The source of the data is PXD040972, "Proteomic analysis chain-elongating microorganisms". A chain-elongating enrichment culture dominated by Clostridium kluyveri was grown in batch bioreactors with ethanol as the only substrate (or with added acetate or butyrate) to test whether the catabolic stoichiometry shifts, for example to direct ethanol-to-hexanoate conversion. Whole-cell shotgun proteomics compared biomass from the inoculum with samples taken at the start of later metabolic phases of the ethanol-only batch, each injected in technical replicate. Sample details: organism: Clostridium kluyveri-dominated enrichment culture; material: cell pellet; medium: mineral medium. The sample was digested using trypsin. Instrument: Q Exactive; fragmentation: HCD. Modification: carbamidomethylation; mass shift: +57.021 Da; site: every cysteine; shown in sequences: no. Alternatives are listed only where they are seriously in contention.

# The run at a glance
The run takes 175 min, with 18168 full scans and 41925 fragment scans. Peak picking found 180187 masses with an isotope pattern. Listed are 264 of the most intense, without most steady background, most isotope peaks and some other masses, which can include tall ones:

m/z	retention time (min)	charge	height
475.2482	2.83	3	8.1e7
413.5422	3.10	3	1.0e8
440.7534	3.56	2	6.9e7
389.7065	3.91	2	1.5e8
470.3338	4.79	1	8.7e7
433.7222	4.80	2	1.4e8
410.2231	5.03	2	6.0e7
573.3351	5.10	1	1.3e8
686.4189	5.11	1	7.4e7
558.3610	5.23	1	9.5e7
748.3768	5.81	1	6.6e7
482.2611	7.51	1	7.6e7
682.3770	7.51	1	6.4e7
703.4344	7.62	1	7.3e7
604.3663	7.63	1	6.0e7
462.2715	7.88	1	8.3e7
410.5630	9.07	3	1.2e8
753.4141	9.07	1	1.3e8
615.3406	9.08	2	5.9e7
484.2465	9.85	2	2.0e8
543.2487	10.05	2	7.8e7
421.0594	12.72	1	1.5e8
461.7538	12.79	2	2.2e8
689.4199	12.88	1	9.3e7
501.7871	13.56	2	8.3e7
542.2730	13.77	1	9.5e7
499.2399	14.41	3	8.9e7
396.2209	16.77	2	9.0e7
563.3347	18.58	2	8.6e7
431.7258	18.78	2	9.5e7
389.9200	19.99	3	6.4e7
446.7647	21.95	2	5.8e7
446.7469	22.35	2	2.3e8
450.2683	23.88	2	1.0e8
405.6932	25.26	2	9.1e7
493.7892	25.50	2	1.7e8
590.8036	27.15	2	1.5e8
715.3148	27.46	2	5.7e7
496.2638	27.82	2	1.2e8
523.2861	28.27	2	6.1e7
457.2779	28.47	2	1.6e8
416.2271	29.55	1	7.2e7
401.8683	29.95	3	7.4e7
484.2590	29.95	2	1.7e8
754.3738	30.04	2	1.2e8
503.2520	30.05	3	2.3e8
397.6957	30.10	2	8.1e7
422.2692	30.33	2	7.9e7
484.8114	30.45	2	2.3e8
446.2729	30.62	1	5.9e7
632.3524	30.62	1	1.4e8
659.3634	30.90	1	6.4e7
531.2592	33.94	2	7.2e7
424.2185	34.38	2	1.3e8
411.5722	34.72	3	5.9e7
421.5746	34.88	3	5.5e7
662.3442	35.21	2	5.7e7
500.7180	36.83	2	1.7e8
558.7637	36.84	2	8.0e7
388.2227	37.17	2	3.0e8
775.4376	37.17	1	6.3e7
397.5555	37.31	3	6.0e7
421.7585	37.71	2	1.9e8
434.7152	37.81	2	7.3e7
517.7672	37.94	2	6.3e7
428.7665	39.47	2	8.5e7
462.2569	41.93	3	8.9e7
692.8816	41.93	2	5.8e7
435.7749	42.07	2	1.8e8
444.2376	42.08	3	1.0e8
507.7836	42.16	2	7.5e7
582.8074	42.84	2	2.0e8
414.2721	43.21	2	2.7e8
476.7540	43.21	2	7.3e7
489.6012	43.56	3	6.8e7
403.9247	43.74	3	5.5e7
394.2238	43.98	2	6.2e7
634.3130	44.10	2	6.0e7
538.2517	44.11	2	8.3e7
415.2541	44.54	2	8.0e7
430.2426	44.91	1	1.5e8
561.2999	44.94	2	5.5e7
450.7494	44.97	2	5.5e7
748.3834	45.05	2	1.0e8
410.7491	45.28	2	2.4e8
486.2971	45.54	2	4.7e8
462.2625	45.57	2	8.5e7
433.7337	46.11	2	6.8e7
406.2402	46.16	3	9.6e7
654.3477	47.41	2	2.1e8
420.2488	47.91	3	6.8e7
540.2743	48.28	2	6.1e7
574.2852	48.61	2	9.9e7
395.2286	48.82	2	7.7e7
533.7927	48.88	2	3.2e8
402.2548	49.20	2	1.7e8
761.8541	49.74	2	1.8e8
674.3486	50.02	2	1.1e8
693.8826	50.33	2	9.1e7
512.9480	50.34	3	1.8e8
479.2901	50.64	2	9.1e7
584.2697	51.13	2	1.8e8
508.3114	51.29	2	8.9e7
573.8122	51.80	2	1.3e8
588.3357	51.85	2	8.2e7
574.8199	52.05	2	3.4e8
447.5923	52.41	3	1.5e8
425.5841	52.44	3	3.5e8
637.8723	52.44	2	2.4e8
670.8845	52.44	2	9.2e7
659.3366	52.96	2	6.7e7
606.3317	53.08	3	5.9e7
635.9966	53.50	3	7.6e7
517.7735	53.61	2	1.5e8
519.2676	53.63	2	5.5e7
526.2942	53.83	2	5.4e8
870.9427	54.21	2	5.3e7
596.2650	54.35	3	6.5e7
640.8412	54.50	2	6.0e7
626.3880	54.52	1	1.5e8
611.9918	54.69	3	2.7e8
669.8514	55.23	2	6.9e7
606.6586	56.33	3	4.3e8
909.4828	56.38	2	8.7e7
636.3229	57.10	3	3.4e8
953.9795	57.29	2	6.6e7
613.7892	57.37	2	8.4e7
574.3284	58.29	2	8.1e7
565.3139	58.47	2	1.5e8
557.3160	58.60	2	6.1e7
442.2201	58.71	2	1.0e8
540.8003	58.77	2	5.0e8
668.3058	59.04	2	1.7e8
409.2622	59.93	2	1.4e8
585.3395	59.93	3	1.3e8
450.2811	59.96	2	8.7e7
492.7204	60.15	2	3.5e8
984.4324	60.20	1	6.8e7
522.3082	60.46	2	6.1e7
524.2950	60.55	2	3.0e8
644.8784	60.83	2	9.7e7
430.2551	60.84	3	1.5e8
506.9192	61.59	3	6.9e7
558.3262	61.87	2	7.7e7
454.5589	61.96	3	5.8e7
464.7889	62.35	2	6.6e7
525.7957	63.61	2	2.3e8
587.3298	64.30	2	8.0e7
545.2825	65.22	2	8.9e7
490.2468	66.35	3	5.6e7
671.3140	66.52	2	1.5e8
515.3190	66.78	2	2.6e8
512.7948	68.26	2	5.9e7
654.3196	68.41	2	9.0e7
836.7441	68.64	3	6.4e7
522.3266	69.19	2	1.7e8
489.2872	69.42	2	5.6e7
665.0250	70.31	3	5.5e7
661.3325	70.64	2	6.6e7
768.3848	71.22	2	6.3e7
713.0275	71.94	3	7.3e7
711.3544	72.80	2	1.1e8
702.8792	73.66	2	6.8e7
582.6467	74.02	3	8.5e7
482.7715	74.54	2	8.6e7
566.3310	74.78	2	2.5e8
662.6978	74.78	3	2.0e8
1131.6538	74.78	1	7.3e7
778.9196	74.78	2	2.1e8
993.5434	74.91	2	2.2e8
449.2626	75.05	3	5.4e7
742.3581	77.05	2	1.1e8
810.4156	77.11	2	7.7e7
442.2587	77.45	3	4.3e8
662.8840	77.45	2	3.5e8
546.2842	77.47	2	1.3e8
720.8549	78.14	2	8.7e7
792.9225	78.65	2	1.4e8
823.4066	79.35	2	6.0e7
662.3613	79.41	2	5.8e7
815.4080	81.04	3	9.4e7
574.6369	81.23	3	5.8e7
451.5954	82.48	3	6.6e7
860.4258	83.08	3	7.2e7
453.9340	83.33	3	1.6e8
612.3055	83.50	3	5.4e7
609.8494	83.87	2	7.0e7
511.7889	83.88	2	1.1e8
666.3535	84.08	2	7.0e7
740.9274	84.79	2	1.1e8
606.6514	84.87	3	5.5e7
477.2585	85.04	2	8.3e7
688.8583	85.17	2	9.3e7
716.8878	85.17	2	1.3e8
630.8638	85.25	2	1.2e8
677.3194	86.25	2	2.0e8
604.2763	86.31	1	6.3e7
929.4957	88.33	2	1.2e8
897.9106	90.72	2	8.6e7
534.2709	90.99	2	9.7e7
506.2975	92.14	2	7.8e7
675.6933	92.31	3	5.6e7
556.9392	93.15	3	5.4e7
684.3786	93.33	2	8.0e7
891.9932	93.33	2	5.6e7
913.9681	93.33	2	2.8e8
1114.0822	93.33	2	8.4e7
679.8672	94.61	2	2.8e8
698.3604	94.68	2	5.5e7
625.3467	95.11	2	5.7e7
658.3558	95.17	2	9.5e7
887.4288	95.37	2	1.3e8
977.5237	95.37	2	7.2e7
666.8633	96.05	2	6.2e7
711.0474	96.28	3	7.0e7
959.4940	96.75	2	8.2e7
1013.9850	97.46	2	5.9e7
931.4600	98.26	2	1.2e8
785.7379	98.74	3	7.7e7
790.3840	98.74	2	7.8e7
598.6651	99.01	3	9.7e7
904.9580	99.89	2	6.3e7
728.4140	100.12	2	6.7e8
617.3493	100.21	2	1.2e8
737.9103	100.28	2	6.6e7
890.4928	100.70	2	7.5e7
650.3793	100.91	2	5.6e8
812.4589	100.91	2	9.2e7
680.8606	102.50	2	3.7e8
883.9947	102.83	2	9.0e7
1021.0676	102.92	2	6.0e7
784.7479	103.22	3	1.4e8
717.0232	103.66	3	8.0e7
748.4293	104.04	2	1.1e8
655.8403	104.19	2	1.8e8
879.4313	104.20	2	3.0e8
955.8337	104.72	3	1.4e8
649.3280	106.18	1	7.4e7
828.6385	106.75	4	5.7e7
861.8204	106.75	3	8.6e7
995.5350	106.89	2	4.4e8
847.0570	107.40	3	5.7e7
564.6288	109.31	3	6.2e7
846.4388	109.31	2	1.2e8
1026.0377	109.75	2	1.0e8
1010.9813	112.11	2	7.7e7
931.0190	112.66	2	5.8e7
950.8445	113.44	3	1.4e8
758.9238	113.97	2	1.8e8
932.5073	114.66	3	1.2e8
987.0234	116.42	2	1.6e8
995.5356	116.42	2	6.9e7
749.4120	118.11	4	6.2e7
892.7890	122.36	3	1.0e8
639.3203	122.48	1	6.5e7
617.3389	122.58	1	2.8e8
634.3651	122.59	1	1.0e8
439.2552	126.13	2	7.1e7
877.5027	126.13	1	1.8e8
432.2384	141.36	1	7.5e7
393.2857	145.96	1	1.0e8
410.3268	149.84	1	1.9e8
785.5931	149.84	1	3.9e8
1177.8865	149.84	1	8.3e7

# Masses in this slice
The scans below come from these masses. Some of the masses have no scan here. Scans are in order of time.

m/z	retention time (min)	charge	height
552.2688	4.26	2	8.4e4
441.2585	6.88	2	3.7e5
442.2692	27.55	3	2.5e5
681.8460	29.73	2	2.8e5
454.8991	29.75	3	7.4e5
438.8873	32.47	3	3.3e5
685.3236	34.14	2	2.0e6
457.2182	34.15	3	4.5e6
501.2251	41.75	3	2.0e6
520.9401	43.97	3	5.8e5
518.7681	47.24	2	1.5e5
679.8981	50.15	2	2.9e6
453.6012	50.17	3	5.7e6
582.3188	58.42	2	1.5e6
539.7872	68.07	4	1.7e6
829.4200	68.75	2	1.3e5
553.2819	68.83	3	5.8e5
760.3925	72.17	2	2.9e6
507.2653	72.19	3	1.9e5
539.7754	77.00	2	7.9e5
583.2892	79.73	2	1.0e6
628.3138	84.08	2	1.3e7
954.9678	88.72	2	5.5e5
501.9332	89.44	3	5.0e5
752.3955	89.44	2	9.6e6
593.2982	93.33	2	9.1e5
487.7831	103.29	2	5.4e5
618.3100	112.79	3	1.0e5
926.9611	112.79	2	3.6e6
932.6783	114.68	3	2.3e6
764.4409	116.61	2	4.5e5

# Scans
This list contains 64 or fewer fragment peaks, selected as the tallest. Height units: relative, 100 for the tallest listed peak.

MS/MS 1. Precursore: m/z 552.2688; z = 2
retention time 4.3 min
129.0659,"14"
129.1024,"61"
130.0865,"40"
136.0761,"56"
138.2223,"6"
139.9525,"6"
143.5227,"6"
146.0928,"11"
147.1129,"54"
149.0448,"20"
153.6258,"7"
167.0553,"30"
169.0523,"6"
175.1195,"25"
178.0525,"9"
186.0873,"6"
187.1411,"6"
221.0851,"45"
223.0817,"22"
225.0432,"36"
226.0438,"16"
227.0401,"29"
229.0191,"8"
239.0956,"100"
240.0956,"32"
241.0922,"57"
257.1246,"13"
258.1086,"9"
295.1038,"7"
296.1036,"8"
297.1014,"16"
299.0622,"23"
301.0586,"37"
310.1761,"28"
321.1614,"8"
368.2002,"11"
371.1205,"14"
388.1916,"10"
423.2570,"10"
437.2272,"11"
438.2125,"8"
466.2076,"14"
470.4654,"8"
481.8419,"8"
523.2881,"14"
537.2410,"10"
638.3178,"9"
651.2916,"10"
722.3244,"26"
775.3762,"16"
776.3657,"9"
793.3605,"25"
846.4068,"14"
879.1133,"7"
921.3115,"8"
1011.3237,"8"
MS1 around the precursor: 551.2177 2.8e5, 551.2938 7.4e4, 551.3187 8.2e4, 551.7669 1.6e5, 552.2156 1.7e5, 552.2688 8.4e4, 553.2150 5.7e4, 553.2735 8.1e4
Potential peptides:
1) AGQAHDAAAYK with an M+1 precursor, firm
Assigned peaks: y1 at 147.1129 | y2 at 310.1761 | y5 at 523.2881 | y6 at 638.3178 | y7 at 775.3762 | y7²⁺ at 388.1916 | y8 at 846.4068 | b2 at 129.0659 | b3 at 257.1246 | b7 at 651.2916 | b8 at 722.3244 | b9 at 793.3605 | y1-H2O at 129.1024 | y1-NH3 at 130.0865 | b3-NH3 at 240.0956 | internal DAA at 258.1086 | immonium Y at 136.0761

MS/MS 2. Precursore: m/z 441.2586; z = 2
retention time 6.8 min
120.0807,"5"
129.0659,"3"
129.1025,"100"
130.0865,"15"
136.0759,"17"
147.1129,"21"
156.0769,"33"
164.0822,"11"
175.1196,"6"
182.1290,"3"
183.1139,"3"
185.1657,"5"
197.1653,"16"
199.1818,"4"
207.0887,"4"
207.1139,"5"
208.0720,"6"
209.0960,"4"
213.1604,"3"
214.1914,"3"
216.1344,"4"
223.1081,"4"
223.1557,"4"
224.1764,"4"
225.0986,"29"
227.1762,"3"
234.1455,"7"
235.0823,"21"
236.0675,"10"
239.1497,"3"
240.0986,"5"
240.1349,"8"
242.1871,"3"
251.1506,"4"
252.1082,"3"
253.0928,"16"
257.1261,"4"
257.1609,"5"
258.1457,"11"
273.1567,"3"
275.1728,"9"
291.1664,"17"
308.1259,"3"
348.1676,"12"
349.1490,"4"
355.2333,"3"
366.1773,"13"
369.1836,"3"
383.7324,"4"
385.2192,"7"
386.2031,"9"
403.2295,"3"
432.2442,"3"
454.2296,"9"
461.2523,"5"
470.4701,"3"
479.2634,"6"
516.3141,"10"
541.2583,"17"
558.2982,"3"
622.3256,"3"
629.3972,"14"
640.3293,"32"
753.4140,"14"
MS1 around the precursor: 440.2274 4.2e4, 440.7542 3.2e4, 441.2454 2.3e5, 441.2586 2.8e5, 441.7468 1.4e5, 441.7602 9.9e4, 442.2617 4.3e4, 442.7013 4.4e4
Potential peptides:
1) KIVSYGSK, firm
Assigned peaks: y1 at 147.1129 | y2 at 234.1455 | y3 at 291.1664 | y4 at 454.2296 | y5 at 541.2583 | y6 at 640.3293 | y7 at 753.4140 | b2 at 242.1871 | y1-H2O at 129.1025 | y1-NH3 at 130.0865 | y2-H2O at 216.1344 | y3-H2O at 273.1567 | y6-H2O at 622.3256 | b2-H2O at 224.1764 | a2 at 214.1914 | internal SYG at 308.1259 | immonium Y at 136.0759

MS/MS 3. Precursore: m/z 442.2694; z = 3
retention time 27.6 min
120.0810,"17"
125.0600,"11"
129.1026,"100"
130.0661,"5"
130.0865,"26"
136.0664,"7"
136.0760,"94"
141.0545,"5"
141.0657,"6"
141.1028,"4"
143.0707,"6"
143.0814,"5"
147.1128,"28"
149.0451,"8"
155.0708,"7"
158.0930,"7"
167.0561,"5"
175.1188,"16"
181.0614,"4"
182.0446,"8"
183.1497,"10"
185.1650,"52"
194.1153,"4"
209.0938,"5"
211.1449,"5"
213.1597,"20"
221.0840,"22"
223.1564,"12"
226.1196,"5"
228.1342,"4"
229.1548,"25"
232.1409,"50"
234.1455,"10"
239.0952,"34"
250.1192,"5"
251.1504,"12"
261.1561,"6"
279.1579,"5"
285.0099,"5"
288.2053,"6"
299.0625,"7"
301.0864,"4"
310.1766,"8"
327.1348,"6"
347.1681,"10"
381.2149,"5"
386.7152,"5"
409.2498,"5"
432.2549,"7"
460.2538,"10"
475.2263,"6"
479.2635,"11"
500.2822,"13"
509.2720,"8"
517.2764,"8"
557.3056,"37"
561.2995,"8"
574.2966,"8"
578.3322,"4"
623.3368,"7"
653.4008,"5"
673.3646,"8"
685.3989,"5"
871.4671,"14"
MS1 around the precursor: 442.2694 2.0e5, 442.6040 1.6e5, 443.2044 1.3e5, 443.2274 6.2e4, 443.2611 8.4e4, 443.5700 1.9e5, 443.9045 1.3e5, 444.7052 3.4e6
Potential peptides:
1) LVLKGEKPLDGR, firm
Assigned peaks: y1 at 175.1188 | y2 at 232.1409 | y3 at 347.1681 | y4 at 460.2538 | y5 at 557.3056 | y5²⁺ at 279.1579 | y6 at 685.3989 | y8 at 871.4671 | y9²⁺ at 500.2822 | b2 at 213.1597 | y1-NH3 at 158.0930 | a2 at 185.1650

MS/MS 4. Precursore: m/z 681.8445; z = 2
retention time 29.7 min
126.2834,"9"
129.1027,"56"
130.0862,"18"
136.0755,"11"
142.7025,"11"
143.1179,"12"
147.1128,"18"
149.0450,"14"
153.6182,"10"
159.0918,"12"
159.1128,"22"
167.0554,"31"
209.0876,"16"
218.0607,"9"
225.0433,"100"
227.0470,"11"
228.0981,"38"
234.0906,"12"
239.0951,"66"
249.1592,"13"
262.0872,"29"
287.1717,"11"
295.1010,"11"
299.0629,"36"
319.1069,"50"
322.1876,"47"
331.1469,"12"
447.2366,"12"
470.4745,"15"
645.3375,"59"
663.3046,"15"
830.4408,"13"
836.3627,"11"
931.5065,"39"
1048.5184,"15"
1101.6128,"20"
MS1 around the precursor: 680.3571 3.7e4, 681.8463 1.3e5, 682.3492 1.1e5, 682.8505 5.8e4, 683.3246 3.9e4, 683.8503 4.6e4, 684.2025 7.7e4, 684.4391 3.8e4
Potential peptides:
1) TCGITGKPTNWK, firm
Assigned peaks: y1 at 147.1128 | y3 at 447.2366 | y5 at 645.3375 | y7 at 830.4408 | y8 at 931.5065 | y10 at 1101.6128 | b2 at 262.0872 | b3 at 319.1069 | y1-H2O at 129.1027 | y1-NH3 at 130.0862 | a2 at 234.0906 | internal TGK at 287.1717 | internal CGI at 331.1469 | immonium W at 159.0918

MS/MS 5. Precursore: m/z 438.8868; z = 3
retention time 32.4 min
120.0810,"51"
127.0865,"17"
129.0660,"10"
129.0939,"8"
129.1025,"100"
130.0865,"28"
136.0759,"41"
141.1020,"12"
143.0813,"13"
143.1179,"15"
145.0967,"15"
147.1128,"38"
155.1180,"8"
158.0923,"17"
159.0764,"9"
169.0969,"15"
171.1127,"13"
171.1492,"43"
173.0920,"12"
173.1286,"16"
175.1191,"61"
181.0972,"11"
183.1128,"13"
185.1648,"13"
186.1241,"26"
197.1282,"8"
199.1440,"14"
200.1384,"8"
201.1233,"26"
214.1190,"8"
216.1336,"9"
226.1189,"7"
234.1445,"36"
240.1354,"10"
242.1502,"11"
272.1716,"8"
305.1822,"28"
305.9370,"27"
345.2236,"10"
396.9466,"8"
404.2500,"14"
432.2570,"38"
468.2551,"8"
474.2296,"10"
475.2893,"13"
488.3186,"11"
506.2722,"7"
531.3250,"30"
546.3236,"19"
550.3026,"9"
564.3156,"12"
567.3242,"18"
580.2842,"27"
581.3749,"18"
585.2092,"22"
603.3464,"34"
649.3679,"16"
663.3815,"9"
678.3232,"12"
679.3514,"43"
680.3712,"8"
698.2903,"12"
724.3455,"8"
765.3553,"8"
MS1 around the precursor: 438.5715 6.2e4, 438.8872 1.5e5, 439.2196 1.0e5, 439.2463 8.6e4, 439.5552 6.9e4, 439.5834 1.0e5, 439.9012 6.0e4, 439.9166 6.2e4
Potential peptides:
1) MNHSDLAAAVASK, firm
Assigned peaks: y1 at 147.1128 | y2 at 234.1445 | y3 at 305.1822 | y4 at 404.2500 | y5 at 475.2893 | y6 at 546.3236 | b5 at 585.2092 | b6 at 698.2903 | y1-H2O at 129.1025 | y1-NH3 at 130.0865 | y2-H2O at 216.1336

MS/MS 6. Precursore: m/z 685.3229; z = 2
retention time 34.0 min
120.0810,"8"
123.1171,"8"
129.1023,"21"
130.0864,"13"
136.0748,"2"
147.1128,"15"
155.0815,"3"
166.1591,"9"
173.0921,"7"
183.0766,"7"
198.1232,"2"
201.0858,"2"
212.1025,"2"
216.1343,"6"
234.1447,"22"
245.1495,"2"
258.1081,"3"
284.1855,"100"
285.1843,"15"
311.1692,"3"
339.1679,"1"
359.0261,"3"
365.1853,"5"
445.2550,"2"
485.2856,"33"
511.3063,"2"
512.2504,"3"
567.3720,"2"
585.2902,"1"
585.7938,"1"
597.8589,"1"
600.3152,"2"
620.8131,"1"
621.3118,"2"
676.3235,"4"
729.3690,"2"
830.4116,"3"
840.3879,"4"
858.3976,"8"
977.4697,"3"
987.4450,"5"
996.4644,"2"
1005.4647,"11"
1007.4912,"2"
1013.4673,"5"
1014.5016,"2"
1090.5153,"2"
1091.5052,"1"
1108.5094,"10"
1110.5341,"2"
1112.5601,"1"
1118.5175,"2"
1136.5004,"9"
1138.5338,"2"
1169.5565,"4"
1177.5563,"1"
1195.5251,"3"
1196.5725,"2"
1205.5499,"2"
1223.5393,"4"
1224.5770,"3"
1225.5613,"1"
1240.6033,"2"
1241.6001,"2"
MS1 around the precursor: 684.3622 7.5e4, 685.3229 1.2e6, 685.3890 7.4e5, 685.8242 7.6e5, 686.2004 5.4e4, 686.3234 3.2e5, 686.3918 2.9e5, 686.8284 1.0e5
Potential peptides:
1) EAGVSREEFMSK, firm
Assigned peaks: y1 at 147.1128 | y2 at 234.1447 | y3 at 365.1853 | y4 at 512.2504 | y8 at 1013.4673 | y9 at 1112.5601 | y10 at 1169.5565 | y10²⁺ at 585.2902 | y11 at 1240.6033 | y11²⁺ at 620.8131 | b2 at 201.0858 | b3 at 258.1081 | b6 at 600.3152 | b8 at 858.3976 | b9 at 1005.4647 | b10 at 1136.5004 | b11 at 1223.5393 | y1-H2O at 129.1023 | y1-NH3 at 130.0864 | y2-H2O at 216.1343 | y8-NH3 at 996.4644 | b2-H2O at 183.0766 | b4-H2O at 339.1679 | b8-H2O at 840.3879 | b9-H2O at 987.4450 | a2 at 173.0921 | a9 at 977.4697 | a10 at 1108.5094 | prec-H2O²⁺ at 676.3235 | immonium F at 120.0810 | y10²⁺ isotope at 585.7938 | y11²⁺ isotope at 621.3118 | y11 isotope at 1241.6001

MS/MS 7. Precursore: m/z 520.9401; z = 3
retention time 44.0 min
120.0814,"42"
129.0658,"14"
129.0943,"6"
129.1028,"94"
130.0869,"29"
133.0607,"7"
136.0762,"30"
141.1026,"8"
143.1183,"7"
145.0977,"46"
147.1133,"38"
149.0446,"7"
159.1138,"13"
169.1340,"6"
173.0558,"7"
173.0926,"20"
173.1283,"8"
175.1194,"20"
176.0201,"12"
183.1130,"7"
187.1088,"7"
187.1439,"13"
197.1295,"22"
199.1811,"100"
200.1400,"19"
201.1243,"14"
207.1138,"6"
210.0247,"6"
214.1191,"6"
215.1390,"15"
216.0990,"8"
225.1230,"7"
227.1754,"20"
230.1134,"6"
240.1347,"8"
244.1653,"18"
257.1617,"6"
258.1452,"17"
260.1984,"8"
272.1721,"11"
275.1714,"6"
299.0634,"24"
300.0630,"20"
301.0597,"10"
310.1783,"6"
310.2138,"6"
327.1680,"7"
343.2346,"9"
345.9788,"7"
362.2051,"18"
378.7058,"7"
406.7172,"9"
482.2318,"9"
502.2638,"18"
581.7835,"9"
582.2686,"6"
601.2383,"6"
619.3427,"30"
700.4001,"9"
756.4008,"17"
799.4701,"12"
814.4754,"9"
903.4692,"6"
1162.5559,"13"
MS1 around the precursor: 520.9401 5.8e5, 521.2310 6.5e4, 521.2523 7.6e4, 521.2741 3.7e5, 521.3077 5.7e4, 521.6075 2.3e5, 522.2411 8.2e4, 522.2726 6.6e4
Potential peptides:
1) IITAGSDFHGSISQK, firm
Assigned peaks: y1 at 147.1133 | y2 at 275.1714 | y3 at 362.2051 | y6 at 619.3427 | y6²⁺ at 310.1783 | y7 at 756.4008 | y7²⁺ at 378.7058 | y8 at 903.4692 | y11 at 1162.5559 | y11²⁺ at 581.7835 | b2 at 227.1754 | y1-H2O at 129.1028 | y1-NH3 at 130.0869 | y2-H2O at 257.1617 | y2-NH3 at 258.1452 | y3-NH3²⁺ at 173.0926 | b3-H2O at 310.2138 | a2 at 199.1811 | internal AGS at 216.0990 | internal TAG at 230.1134 | immonium F at 120.0814

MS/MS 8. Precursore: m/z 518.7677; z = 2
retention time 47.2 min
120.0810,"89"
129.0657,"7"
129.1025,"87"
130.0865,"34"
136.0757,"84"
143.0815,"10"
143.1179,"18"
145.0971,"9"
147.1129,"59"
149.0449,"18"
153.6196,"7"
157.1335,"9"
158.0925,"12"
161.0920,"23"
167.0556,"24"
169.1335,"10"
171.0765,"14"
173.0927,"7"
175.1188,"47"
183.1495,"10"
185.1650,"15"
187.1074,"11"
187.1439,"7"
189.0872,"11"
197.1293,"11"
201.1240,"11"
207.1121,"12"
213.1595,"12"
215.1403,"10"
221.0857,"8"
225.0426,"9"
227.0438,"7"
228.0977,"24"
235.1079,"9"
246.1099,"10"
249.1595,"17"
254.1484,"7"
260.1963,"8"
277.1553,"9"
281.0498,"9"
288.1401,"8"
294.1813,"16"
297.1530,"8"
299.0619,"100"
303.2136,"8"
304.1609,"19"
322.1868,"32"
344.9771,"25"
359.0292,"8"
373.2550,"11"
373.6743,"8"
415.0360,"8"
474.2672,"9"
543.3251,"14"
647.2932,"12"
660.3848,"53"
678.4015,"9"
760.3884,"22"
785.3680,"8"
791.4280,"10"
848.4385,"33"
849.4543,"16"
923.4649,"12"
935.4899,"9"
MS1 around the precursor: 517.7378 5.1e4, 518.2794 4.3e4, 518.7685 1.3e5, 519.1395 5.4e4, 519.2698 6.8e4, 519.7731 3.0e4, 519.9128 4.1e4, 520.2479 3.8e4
Potential peptides:
1) TSGMGMVVVR, good
Assigned peaks: y1 at 175.1188 | y3 at 373.2550 | y6 at 660.3848 | y7 at 791.4280 | y8 at 848.4385 | y9 at 935.4899 | b2 at 189.0872 | b3 at 246.1099 | y1-NH3 at 158.0925 | y6-NH3²⁺ at 322.1868 | b2-H2O at 171.0765 | b3-H2O at 228.0977 | a2 at 161.0920 | internal GMV at 288.1401

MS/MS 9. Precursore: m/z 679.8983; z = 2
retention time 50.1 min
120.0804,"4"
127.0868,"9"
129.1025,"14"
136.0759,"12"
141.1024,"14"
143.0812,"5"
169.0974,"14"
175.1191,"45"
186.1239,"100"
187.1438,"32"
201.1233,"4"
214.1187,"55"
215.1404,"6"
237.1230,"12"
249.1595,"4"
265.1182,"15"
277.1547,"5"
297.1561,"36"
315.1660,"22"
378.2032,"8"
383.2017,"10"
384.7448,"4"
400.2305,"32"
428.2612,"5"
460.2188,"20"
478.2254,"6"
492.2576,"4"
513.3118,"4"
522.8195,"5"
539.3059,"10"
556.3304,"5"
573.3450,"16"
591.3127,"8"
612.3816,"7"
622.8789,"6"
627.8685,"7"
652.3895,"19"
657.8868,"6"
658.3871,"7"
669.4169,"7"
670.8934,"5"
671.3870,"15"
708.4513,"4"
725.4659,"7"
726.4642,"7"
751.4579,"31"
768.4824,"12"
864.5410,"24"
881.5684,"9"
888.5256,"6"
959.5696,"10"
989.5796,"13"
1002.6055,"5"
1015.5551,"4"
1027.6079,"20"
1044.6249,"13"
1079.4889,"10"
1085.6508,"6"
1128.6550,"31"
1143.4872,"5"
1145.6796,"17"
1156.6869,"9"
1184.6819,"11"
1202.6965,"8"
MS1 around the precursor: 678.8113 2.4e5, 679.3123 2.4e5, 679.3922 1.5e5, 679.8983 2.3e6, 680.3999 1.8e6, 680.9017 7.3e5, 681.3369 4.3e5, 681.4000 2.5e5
Potential peptides:
1) NVTYIVIRPQR, firm
Assigned peaks: y1 at 175.1191 | y3 at 400.2305 | y4 at 556.3304 | y5 at 669.4169 | y6 at 768.4824 | y6²⁺ at 384.7448 | y7 at 881.5684 | y8 at 1044.6249 | y8²⁺ at 522.8195 | y9 at 1145.6796 | y9²⁺ at 573.3450 | y10²⁺ at 622.8789 | b2 at 214.1187 | b3 at 315.1660 | b4 at 478.2254 | b5 at 591.3127 | b8 at 959.5696 | b10 at 1184.6819 | y3-NH3 at 383.2017 | y4-NH3 at 539.3059 | y5-NH3 at 652.3895 | y6-NH3 at 751.4579 | y7-NH3 at 864.5410 | y8-NH3 at 1027.6079 | y9-NH3 at 1128.6550 | b3-H2O at 297.1561 | b4-H2O at 460.2188 | a2 at 186.1239 | a10 at 1156.6869 | prec-H2O²⁺ at 670.8934 | prec-NH3²⁺ at 671.3870 | internal VT at 201.1233 | internal TY-CO at 237.1230 | internal YI-CO at 249.1595 | internal TY at 265.1182 | internal YI at 277.1547 | internal TYI at 378.2032 | immonium Y at 136.0759

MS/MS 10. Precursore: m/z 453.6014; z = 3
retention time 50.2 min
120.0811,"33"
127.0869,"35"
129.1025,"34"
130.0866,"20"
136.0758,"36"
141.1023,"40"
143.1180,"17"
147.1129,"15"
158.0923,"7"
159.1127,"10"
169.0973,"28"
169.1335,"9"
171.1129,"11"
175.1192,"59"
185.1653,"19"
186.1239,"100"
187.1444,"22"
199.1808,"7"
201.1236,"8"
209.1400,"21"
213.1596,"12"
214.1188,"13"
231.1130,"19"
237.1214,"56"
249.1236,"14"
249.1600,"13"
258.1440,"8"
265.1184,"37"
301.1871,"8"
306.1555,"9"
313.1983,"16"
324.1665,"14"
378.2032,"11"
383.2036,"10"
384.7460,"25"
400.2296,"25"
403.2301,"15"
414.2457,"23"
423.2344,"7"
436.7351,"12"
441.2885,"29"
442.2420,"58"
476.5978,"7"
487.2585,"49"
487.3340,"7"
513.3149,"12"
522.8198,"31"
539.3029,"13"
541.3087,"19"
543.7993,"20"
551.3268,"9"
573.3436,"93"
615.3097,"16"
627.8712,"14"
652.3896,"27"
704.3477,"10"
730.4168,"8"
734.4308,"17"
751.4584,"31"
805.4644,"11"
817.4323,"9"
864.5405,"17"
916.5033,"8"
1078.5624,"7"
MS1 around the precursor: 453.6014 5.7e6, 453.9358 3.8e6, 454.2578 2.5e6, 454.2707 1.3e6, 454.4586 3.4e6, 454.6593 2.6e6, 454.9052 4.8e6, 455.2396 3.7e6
The same neutral mass as scan 9, in a different charge state and at about the same time. Recurring here: that scan's b2, y1, y3, y6²⁺, y8²⁺ and y9²⁺.
Potential peptides:
1) NVTYIVIRPQR, firm
Assigned peaks: y1 at 175.1192 | y3 at 400.2296 | y6²⁺ at 384.7460 | y7²⁺ at 441.2885 | y8²⁺ at 522.8198 | y9²⁺ at 573.3436 | b2 at 214.1188 | y1-NH3 at 158.0923 | y3-NH3 at 383.2036 | y4-NH3 at 539.3029 | y5-NH3 at 652.3896 | y6-NH3 at 751.4584 | y7-NH3 at 864.5405 | a2 at 186.1239 | internal TYI at 378.2032 | immonium Y at 136.0758

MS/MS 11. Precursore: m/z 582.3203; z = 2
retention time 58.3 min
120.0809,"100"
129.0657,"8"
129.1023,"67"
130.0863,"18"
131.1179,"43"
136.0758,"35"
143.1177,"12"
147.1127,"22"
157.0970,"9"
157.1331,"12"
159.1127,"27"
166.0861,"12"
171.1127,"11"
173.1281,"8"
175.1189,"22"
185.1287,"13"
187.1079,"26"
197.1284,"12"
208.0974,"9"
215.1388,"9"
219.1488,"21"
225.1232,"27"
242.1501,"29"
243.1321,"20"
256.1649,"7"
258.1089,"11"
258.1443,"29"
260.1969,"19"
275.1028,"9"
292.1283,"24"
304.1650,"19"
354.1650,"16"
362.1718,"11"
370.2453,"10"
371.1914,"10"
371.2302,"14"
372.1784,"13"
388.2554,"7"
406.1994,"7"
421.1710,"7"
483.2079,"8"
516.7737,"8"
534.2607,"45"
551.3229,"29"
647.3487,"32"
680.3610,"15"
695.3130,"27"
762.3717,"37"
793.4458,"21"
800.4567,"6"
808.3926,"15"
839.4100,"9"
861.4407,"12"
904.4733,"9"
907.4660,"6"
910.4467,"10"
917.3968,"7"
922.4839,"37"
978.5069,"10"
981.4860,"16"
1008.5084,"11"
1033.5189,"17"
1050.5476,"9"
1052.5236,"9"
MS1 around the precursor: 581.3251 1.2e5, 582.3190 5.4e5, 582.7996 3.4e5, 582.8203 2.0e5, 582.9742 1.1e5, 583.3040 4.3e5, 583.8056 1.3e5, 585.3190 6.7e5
Potential peptides:
1) IQELEYQLK, firm
Assigned peaks: y1 at 147.1127 | y2 at 260.1969 | y3 at 388.2554 | y4 at 551.3229 | y5 at 680.3610 | y6 at 793.4458 | y7 at 922.4839 | y8 at 1050.5476 | b2 at 242.1501 | b3 at 371.1914 | y1-H2O at 129.1023 | y1-NH3 at 130.0863 | y3-H2O at 370.2453 | y3-NH3 at 371.2302 | y7-H2O at 904.4733 | y8-NH3 at 1033.5189 | y8-H2O²⁺ at 516.7737 | b2-NH3 at 225.1232 | b3-NH3 at 354.1650 | internal ELE at 372.1784 | internal LEY at 406.1994 | internal EYQ at 421.1710 | immonium Y at 136.0758

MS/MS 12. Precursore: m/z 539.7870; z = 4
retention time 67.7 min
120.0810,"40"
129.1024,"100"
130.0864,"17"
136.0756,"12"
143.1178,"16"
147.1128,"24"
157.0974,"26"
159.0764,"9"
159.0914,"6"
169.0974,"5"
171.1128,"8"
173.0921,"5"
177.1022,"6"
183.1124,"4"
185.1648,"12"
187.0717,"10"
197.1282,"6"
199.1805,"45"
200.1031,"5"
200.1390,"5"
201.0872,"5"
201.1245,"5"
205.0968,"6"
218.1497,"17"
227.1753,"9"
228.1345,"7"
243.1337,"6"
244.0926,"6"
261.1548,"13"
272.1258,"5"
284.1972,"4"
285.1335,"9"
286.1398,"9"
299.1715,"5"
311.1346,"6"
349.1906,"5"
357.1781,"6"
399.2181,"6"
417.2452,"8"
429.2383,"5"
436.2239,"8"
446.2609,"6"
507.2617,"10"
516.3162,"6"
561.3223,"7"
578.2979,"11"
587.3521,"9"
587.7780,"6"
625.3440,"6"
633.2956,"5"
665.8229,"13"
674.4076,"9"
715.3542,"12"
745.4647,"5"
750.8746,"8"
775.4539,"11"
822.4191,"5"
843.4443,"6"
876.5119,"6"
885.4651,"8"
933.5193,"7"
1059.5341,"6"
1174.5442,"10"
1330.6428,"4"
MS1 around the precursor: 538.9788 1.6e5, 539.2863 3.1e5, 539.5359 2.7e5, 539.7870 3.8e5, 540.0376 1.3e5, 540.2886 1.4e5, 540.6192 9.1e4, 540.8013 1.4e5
Potential peptides:
1) LIGVEAAGLGVDTDKHAASMAK with an M+2 precursor, firm
Assigned peaks: y1 at 147.1128 | y2 at 218.1497 | y3 at 349.1906 | y4 at 436.2239 | y5 at 507.2617 | y6 at 578.2979 | y7 at 715.3542 | y8 at 843.4443 | y10 at 1059.5341 | y11 at 1174.5442 | y11²⁺ at 587.7780 | y13 at 1330.6428 | y13²⁺ at 665.8229 | y15²⁺ at 750.8746 | b2 at 227.1753 | b3 at 284.1972 | y1-H2O at 129.1024 | y1-NH3 at 130.0864 | y2-H2O at 200.1390 | y2-NH3 at 201.1245 | a2 at 199.1805 | internal AAG at 200.1031 | internal GLG at 228.1345 | internal EAA at 272.1258 | internal GVE at 286.1398 | internal AGLG at 299.1715 | internal GVEA at 357.1781

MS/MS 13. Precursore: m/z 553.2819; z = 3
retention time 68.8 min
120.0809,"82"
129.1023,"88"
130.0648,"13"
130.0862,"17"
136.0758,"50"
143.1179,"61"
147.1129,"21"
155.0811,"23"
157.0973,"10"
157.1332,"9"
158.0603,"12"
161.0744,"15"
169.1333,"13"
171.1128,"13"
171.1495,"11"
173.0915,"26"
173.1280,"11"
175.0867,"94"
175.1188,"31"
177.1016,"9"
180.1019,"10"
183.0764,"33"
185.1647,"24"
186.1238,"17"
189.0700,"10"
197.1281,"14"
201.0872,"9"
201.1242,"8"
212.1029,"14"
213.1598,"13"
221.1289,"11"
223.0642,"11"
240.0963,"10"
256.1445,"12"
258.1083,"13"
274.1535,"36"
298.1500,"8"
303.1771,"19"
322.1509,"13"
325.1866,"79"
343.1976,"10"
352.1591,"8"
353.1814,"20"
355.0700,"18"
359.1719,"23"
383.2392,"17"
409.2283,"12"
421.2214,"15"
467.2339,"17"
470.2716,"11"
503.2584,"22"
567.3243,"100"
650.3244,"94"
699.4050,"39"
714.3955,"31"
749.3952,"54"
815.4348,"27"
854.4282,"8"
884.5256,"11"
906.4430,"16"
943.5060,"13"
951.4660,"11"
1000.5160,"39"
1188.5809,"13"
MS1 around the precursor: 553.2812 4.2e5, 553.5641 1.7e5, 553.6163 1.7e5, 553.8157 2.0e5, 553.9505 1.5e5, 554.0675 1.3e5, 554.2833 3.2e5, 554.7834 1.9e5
Potential peptides:
1) EAGIVGMGGATFPSHVK, firm
Assigned peaks: y1 at 147.1129 | y3 at 383.2392 | y4 at 470.2716 | y5 at 567.3243 | y6 at 714.3955 | y7 at 815.4348 | y9 at 943.5060 | y10 at 1000.5160 | b2 at 201.0872 | b3 at 258.1083 | b13 at 1188.5809 | y1-H2O at 129.1023 | y1-NH3 at 130.0862 | b2-H2O at 183.0764 | b3-H2O at 240.0963 | b4-H2O at 353.1814 | a2 at 173.0915 | internal PSH at 322.1509 | internal PSHV at 421.2214 | immonium F at 120.0809

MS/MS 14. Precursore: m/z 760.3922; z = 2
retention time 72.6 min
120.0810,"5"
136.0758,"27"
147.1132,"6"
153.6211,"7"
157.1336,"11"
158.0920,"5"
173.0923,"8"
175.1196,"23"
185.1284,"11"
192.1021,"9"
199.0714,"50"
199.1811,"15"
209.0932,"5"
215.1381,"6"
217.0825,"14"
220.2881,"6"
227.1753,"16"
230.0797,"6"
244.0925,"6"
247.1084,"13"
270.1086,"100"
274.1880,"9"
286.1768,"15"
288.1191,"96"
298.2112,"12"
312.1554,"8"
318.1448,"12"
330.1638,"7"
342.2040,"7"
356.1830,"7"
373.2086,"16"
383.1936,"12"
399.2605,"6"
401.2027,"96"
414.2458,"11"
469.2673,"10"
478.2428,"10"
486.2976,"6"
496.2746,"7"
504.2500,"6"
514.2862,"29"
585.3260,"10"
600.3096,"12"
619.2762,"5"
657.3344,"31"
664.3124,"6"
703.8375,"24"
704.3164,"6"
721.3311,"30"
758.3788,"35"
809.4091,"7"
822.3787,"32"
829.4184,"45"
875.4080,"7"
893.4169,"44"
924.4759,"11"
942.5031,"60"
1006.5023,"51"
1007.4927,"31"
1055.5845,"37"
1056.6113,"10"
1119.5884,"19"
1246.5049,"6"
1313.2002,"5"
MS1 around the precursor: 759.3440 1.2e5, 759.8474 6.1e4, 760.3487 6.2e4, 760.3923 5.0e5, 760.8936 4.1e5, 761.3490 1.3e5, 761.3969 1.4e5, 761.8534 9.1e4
Potential peptides:
1) DTALILATGGEGM[Oxidation]VR, firm
Assigned peaks: y1 at 175.1196 | y2 at 274.1880 | y4 at 478.2428 | y6 at 664.3124 | y7 at 721.3311 | y8 at 822.3787 | y9 at 893.4169 | y10 at 1006.5023 | y11 at 1119.5884 | b2 at 217.0825 | b3 at 288.1191 | b4 at 401.2027 | b5 at 514.2862 | y1-NH3 at 158.0920 | y4-CH4SO at 414.2458 | y6-CH4SO at 600.3096 | y7-CH4SO at 657.3344 | y8-CH4SO at 758.3788 | y9-CH4SO at 829.4184 | y9-H2O at 875.4080 | y10-CH4SO at 942.5031 | y11-CH4SO at 1055.5845 | b2-H2O at 199.0714 | b3-H2O at 270.1086 | b4-H2O at 383.1936 | b5-H2O at 496.2746 | a4 at 373.2086 | internal AL-CO at 157.1336 | internal TA at 173.0923 | internal AL at 185.1284 | internal LI-CO at 199.1811 | internal LI at 227.1753 | internal GGE at 244.0925 | internal TAL at 286.1768 | internal ALI at 298.2112 | internal TALI at 399.2605

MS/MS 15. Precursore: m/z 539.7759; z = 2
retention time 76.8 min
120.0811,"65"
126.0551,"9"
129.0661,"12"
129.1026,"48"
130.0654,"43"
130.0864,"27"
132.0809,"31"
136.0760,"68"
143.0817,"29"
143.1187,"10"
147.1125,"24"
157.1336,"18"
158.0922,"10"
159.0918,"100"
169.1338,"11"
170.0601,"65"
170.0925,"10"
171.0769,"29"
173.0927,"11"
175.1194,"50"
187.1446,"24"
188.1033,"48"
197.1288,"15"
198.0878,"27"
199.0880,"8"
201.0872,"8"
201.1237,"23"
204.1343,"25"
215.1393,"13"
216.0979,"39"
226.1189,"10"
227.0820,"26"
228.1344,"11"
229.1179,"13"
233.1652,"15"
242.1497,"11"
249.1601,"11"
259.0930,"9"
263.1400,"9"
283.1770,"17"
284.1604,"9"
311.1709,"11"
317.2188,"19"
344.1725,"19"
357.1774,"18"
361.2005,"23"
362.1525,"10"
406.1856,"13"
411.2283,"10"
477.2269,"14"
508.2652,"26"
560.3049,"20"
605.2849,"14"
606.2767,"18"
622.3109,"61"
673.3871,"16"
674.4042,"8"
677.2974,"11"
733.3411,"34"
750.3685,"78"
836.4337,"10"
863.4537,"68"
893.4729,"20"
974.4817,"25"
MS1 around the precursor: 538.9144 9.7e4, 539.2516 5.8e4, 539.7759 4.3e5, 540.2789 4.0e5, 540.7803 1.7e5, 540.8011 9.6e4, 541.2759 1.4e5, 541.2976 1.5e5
Potential peptides:
1) NTLQNFWR, firm
Assigned peaks: y1 at 175.1194 | y2 at 361.2005 | y3 at 508.2652 | y4 at 622.3109 | y5 at 750.3685 | y6 at 863.4537 | b2 at 216.0979 | y1-NH3 at 158.0922 | y2-NH3 at 344.1725 | y4-NH3 at 605.2849 | y5-NH3 at 733.3411 | b2-H2O at 198.0878 | b3-H2O at 311.1709 | a2 at 188.1033 | internal TL-CO at 187.1446 | internal TL-H2O at 197.1288 | internal TL at 215.1393 | internal LQ at 242.1497 | immonium F at 120.0811 | immonium W at 159.0918
Probable second peptide in the scan: WGYINELGK (2+, m/z 540.28): y1 at 147.1125 | y2 at 204.1343 | y3 at 317.2188 | y5 at 560.3049 | y6 at 673.3871 | y8 at 893.4729

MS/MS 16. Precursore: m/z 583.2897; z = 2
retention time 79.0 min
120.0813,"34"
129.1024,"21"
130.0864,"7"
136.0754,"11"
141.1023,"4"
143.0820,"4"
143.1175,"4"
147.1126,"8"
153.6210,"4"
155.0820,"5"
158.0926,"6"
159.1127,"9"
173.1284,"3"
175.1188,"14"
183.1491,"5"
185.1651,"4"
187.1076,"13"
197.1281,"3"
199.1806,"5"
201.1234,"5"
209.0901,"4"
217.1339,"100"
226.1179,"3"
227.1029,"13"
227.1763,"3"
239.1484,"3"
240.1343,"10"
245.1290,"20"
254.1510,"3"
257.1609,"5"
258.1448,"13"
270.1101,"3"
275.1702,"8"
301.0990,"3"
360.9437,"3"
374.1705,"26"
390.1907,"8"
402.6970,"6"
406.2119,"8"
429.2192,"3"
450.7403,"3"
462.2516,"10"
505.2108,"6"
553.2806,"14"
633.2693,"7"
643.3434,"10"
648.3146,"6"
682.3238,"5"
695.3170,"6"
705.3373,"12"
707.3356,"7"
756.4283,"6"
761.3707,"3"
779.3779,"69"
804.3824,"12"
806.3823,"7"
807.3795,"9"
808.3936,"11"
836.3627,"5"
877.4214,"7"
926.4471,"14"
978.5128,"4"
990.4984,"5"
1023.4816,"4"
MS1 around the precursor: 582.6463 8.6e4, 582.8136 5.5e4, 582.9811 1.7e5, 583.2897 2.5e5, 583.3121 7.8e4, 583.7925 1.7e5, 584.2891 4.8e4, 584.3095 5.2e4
Potential peptides:
1) AAPFPEFMQK, firm
Assigned peaks: y1 at 147.1126 | y2 at 275.1702 | y3 at 406.2119 | y4 at 553.2806 | y5 at 682.3238 | y6 at 779.3779 | y6²⁺ at 390.1907 | y7 at 926.4471 | b2 at 143.0820 | b3 at 240.1343 | y1-H2O at 129.1024 | y1-NH3 at 130.0864 | y2-H2O at 257.1609 | y2-NH3 at 258.1448 | y6-H2O at 761.3707 | internal FPE at 374.1705 | internal PEFM at 505.2108 | internal PEFMQ at 633.2693 | immonium F at 120.0813

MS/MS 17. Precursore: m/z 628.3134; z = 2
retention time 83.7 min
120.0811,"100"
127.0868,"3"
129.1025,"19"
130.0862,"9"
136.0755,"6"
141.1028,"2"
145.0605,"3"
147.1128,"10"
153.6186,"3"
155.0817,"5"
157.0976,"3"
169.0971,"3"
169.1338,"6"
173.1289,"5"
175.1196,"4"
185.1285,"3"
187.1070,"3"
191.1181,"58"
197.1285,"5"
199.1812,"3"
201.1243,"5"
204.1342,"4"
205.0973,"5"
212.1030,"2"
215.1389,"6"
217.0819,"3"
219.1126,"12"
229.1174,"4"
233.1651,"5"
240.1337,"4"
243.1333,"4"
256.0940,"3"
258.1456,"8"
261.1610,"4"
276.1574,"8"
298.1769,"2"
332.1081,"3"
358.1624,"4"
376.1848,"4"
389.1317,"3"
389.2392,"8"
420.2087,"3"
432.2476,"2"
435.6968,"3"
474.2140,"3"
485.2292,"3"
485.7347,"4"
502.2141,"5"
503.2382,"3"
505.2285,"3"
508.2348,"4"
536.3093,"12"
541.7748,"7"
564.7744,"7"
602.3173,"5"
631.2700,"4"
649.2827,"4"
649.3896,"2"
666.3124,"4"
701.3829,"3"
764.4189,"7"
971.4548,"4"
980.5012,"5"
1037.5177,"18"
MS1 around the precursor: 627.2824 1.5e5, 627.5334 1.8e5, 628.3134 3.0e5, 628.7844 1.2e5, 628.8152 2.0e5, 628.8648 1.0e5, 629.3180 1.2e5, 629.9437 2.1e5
Potential peptides:
1) AFGSEDIFIEK, firm
Assigned peaks: y1 at 147.1128 | y2 at 276.1574 | y3 at 389.2392 | y4 at 536.3093 | y5 at 649.3896 | y6 at 764.4189 | y8 at 980.5012 | y9 at 1037.5177 | b2 at 219.1126 | y1-H2O at 129.1025 | y1-NH3 at 130.0862 | y2-H2O at 258.1456 | a2 at 191.1181 | internal GS at 145.0605 | internal DI-CO at 201.1243 | internal FG at 205.0973 | internal IE-CO at 215.1389 | internal SE at 217.0819 | internal DI at 229.1174 | internal IF-CO at 233.1651 | internal IE at 243.1333 | internal IF at 261.1610 | internal SED at 332.1081 | internal EDI at 358.1624 | internal DIF at 376.1848 | internal GSED at 389.1317 | internal EDIF at 505.2285 | immonium F at 120.0811

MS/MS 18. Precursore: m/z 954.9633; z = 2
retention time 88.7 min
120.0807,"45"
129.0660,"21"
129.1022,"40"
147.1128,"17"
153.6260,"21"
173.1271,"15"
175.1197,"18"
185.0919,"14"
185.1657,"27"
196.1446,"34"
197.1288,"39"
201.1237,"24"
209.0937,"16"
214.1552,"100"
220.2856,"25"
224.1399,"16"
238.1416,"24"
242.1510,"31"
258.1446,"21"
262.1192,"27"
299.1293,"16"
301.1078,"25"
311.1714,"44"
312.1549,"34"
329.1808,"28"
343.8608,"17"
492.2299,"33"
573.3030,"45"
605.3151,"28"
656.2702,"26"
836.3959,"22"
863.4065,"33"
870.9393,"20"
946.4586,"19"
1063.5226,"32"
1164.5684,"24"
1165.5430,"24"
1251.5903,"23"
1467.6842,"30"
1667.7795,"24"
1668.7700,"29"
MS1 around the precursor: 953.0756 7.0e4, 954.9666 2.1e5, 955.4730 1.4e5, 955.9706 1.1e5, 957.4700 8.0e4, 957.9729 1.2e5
Potential peptides:
1) QISLSESTTVEELSEEK, firm
Assigned peaks: y1 at 147.1128 | y4 at 492.2299 | y5 at 605.3151 | y7 at 863.4065 | y9 at 1063.5226 | y10 at 1164.5684 | y11 at 1251.5903 | y13 at 1467.6842 | y15 at 1667.7795 | b2 at 242.1510 | b3 at 329.1808 | y1-H2O at 129.1022 | y2-H2O at 258.1446 | b2-H2O at 224.1399 | b3-H2O at 311.1714 | b3-NH3 at 312.1549 | a2 at 214.1552 | prec-NH3²⁺ at 946.4586 | internal IS-CO at 173.1271 | internal IS at 201.1237 | y15 isotope at 1668.7700

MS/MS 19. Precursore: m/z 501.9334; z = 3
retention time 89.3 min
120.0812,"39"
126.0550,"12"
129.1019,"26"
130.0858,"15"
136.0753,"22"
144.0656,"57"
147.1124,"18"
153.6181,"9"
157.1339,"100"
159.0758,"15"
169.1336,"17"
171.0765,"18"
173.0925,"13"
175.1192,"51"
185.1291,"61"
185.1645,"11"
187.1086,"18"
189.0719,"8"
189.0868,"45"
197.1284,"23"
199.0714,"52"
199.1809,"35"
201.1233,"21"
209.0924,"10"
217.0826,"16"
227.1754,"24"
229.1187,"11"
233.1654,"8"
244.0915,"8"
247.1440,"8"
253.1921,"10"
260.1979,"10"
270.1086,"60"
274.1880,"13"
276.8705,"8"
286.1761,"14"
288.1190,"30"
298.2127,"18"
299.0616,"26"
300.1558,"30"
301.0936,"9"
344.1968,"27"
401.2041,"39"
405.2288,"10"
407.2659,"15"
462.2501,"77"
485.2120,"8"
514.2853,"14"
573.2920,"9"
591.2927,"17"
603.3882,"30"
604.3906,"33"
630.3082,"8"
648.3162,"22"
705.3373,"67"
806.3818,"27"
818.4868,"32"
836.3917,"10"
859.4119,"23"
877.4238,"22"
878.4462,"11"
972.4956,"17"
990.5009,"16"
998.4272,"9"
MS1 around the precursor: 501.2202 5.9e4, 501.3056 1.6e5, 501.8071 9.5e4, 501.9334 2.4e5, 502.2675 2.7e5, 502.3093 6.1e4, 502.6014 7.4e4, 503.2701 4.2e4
Against scan 14, the neutral mass is about 15.99 Da lighter. Shared peaks include scan 14's b2, b3, b4, b5, y1 and y2. Shifted by that mass: scan 14's y4 to 462.2501, y6 to 648.3162, y7 to 705.3373, y8 to 806.3818, y9 to 877.4238.
Potential peptides:
1) DTALILATGGEGMVR, firm
Assigned peaks: y1 at 175.1192 | y2 at 274.1880 | y3 at 405.2288 | y4 at 462.2501 | y5 at 591.2927 | y6 at 648.3162 | y7 at 705.3373 | y8 at 806.3818 | y9 at 877.4238 | y10 at 990.5009 | b2 at 217.0826 | b3 at 288.1190 | b4 at 401.2041 | b5 at 514.2853 | y6-H2O at 630.3082 | y9-H2O at 859.4119 | y10-H2O at 972.4956 | b2-H2O at 199.0714 | b3-H2O at 270.1086 | a2 at 189.0868 | internal AL-CO at 157.1339 | internal TG at 159.0758 | internal TA at 173.0925 | internal AL at 185.1291 | internal LI-CO at 199.1809 | internal LI at 227.1754 | internal GGE at 244.0915 | internal TAL at 286.1761 | internal ALI at 298.2127

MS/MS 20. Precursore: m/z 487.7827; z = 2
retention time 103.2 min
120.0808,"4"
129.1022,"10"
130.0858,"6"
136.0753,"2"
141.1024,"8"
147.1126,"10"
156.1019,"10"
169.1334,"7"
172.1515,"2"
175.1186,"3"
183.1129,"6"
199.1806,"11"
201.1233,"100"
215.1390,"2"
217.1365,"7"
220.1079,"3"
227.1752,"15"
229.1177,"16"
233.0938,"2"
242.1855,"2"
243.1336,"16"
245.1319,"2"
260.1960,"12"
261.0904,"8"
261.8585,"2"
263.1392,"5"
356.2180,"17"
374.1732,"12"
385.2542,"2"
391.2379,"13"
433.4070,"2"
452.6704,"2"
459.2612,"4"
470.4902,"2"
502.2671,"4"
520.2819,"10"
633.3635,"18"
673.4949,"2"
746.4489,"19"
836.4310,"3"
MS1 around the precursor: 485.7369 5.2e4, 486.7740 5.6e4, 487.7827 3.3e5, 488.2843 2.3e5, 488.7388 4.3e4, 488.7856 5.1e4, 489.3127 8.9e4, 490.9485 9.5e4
Potential peptides:
1) DIILEMLK, firm
Assigned peaks: y1 at 147.1126 | y2 at 260.1960 | y3 at 391.2379 | y4 at 520.2819 | y5 at 633.3635 | y6 at 746.4489 | b2 at 229.1177 | y1-H2O at 129.1022 | y1-NH3 at 130.0858 | y2-H2O at 242.1855 | y4-H2O at 502.2671 | a2 at 201.1233 | internal II-CO at 199.1806 | internal LE-CO at 215.1390 | internal ML-CO at 217.1365 | internal II at 227.1752 | internal EM-CO at 233.0938 | internal LE at 243.1336 | internal ML at 245.1319 | internal EM at 261.0904 | internal ILE at 356.2180 | internal LEM at 374.1732

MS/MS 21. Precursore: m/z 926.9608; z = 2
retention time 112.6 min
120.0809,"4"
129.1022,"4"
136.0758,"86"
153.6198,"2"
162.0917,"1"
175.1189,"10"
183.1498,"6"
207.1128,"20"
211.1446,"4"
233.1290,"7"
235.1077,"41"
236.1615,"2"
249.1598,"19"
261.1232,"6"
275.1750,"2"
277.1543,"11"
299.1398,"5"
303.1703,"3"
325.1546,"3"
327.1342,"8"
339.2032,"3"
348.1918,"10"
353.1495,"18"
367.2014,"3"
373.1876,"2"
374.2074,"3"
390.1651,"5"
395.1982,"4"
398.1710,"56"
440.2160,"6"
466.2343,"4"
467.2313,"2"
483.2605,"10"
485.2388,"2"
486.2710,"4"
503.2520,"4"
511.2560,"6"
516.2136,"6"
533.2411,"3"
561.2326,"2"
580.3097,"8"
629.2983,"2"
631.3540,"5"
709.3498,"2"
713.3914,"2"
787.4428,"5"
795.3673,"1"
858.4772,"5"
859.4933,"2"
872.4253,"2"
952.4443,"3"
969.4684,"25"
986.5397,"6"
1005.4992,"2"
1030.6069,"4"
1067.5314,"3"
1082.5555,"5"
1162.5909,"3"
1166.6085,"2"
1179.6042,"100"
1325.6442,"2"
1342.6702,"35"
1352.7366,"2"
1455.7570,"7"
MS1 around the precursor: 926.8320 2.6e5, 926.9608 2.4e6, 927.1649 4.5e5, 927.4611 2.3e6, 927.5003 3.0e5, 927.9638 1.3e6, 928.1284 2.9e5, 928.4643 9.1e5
Potential peptides:
1) YAYIYPLPYELYER, firm
Assigned peaks: y1 at 175.1189 | y3 at 467.2313 | y4 at 580.3097 | y5 at 709.3498 | y6 at 872.4253 | y7 at 969.4684 | y7²⁺ at 485.2388 | y8 at 1082.5555 | y9 at 1179.6042 | y10 at 1342.6702 | y11 at 1455.7570 | b2 at 235.1077 | b3 at 398.1710 | b4 at 511.2560 | y7-NH3 at 952.4443 | y9-NH3 at 1162.5909 | y10-NH3 at 1325.6442 | a2 at 207.1128 | a4 at 483.2605 | internal PL-CO at 183.1498 | internal PL at 211.1446 | internal YP-CO at 233.1290 | internal YI-CO at 249.1598 | internal YP at 261.1232 | internal YI at 277.1543 | internal AYI at 348.1918 | internal IYP at 374.2074 | internal PYE at 390.1651 | internal YIY at 440.2160 | internal LPYE at 503.2520 | internal PLPYEL at 713.3914 | immonium Y at 136.0758

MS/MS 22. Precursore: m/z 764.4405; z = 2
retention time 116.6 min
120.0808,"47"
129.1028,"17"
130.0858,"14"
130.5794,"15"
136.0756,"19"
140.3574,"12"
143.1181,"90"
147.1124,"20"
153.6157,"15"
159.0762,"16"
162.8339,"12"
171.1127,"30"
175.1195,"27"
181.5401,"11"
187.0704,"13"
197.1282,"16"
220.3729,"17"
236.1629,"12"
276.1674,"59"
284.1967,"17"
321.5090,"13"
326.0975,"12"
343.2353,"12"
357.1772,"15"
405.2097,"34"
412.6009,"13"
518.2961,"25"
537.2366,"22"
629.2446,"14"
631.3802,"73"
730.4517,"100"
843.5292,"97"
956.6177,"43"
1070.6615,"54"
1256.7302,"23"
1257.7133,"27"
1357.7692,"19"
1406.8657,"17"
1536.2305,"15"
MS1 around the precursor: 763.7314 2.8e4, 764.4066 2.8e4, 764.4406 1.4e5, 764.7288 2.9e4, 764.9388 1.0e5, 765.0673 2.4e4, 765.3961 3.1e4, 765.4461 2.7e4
Potential peptides:
1) GITGENLLVLLETR, firm
Assigned peaks: y1 at 175.1195 | y2 at 276.1674 | y3 at 405.2097 | y4 at 518.2961 | y5 at 631.3802 | y6 at 730.4517 | y7 at 843.5292 | y8 at 956.6177 | y9 at 1070.6615 | y11 at 1256.7302 | y12 at 1357.7692 | b2 at 171.1127 | a2 at 143.1181 | internal TG at 159.0762 | internal GE at 187.0704 | internal ENL at 357.1772

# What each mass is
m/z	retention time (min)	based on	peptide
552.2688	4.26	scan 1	AGQAHDAAAYK with an M+1 precursor
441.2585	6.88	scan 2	KIVSYGSK
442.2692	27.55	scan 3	LVLKGEKPLDGR
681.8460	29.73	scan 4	TCGITGKPTNWK
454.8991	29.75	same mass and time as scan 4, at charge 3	TCGITGKPTNWK
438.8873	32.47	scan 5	MNHSDLAAAVASK
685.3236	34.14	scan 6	EAGVSREEFMSK
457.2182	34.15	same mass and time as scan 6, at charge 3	EAGVSREEFMSK
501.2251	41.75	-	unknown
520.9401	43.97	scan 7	IITAGSDFHGSISQK
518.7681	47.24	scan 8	TSGMGMVVVR
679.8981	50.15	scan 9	NVTYIVIRPQR
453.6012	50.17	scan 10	NVTYIVIRPQR
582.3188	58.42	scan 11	IQELEYQLK
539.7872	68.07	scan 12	LIGVEAAGLGVDTDKHAASMAK with an M+2 precursor
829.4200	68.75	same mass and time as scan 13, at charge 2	EAGIVGMGGATFPSHVK
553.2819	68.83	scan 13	EAGIVGMGGATFPSHVK
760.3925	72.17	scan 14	DTALILATGGEGM[Oxidation]VR
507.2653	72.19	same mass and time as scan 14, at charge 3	DTALILATGGEGM[Oxidation]VR
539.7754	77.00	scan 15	NTLQNFWR
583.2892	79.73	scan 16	AAPFPEFMQK
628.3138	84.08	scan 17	AFGSEDIFIEK
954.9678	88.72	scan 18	QISLSESTTVEELSEEK
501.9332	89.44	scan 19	DTALILATGGEGMVR
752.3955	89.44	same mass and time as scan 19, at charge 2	DTALILATGGEGMVR
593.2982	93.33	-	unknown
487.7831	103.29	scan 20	DIILEMLK
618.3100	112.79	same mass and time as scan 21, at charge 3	YAYIYPLPYELYER
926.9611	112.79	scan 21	YAYIYPLPYELYER
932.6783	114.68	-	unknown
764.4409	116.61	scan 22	GITGENLLVLLETR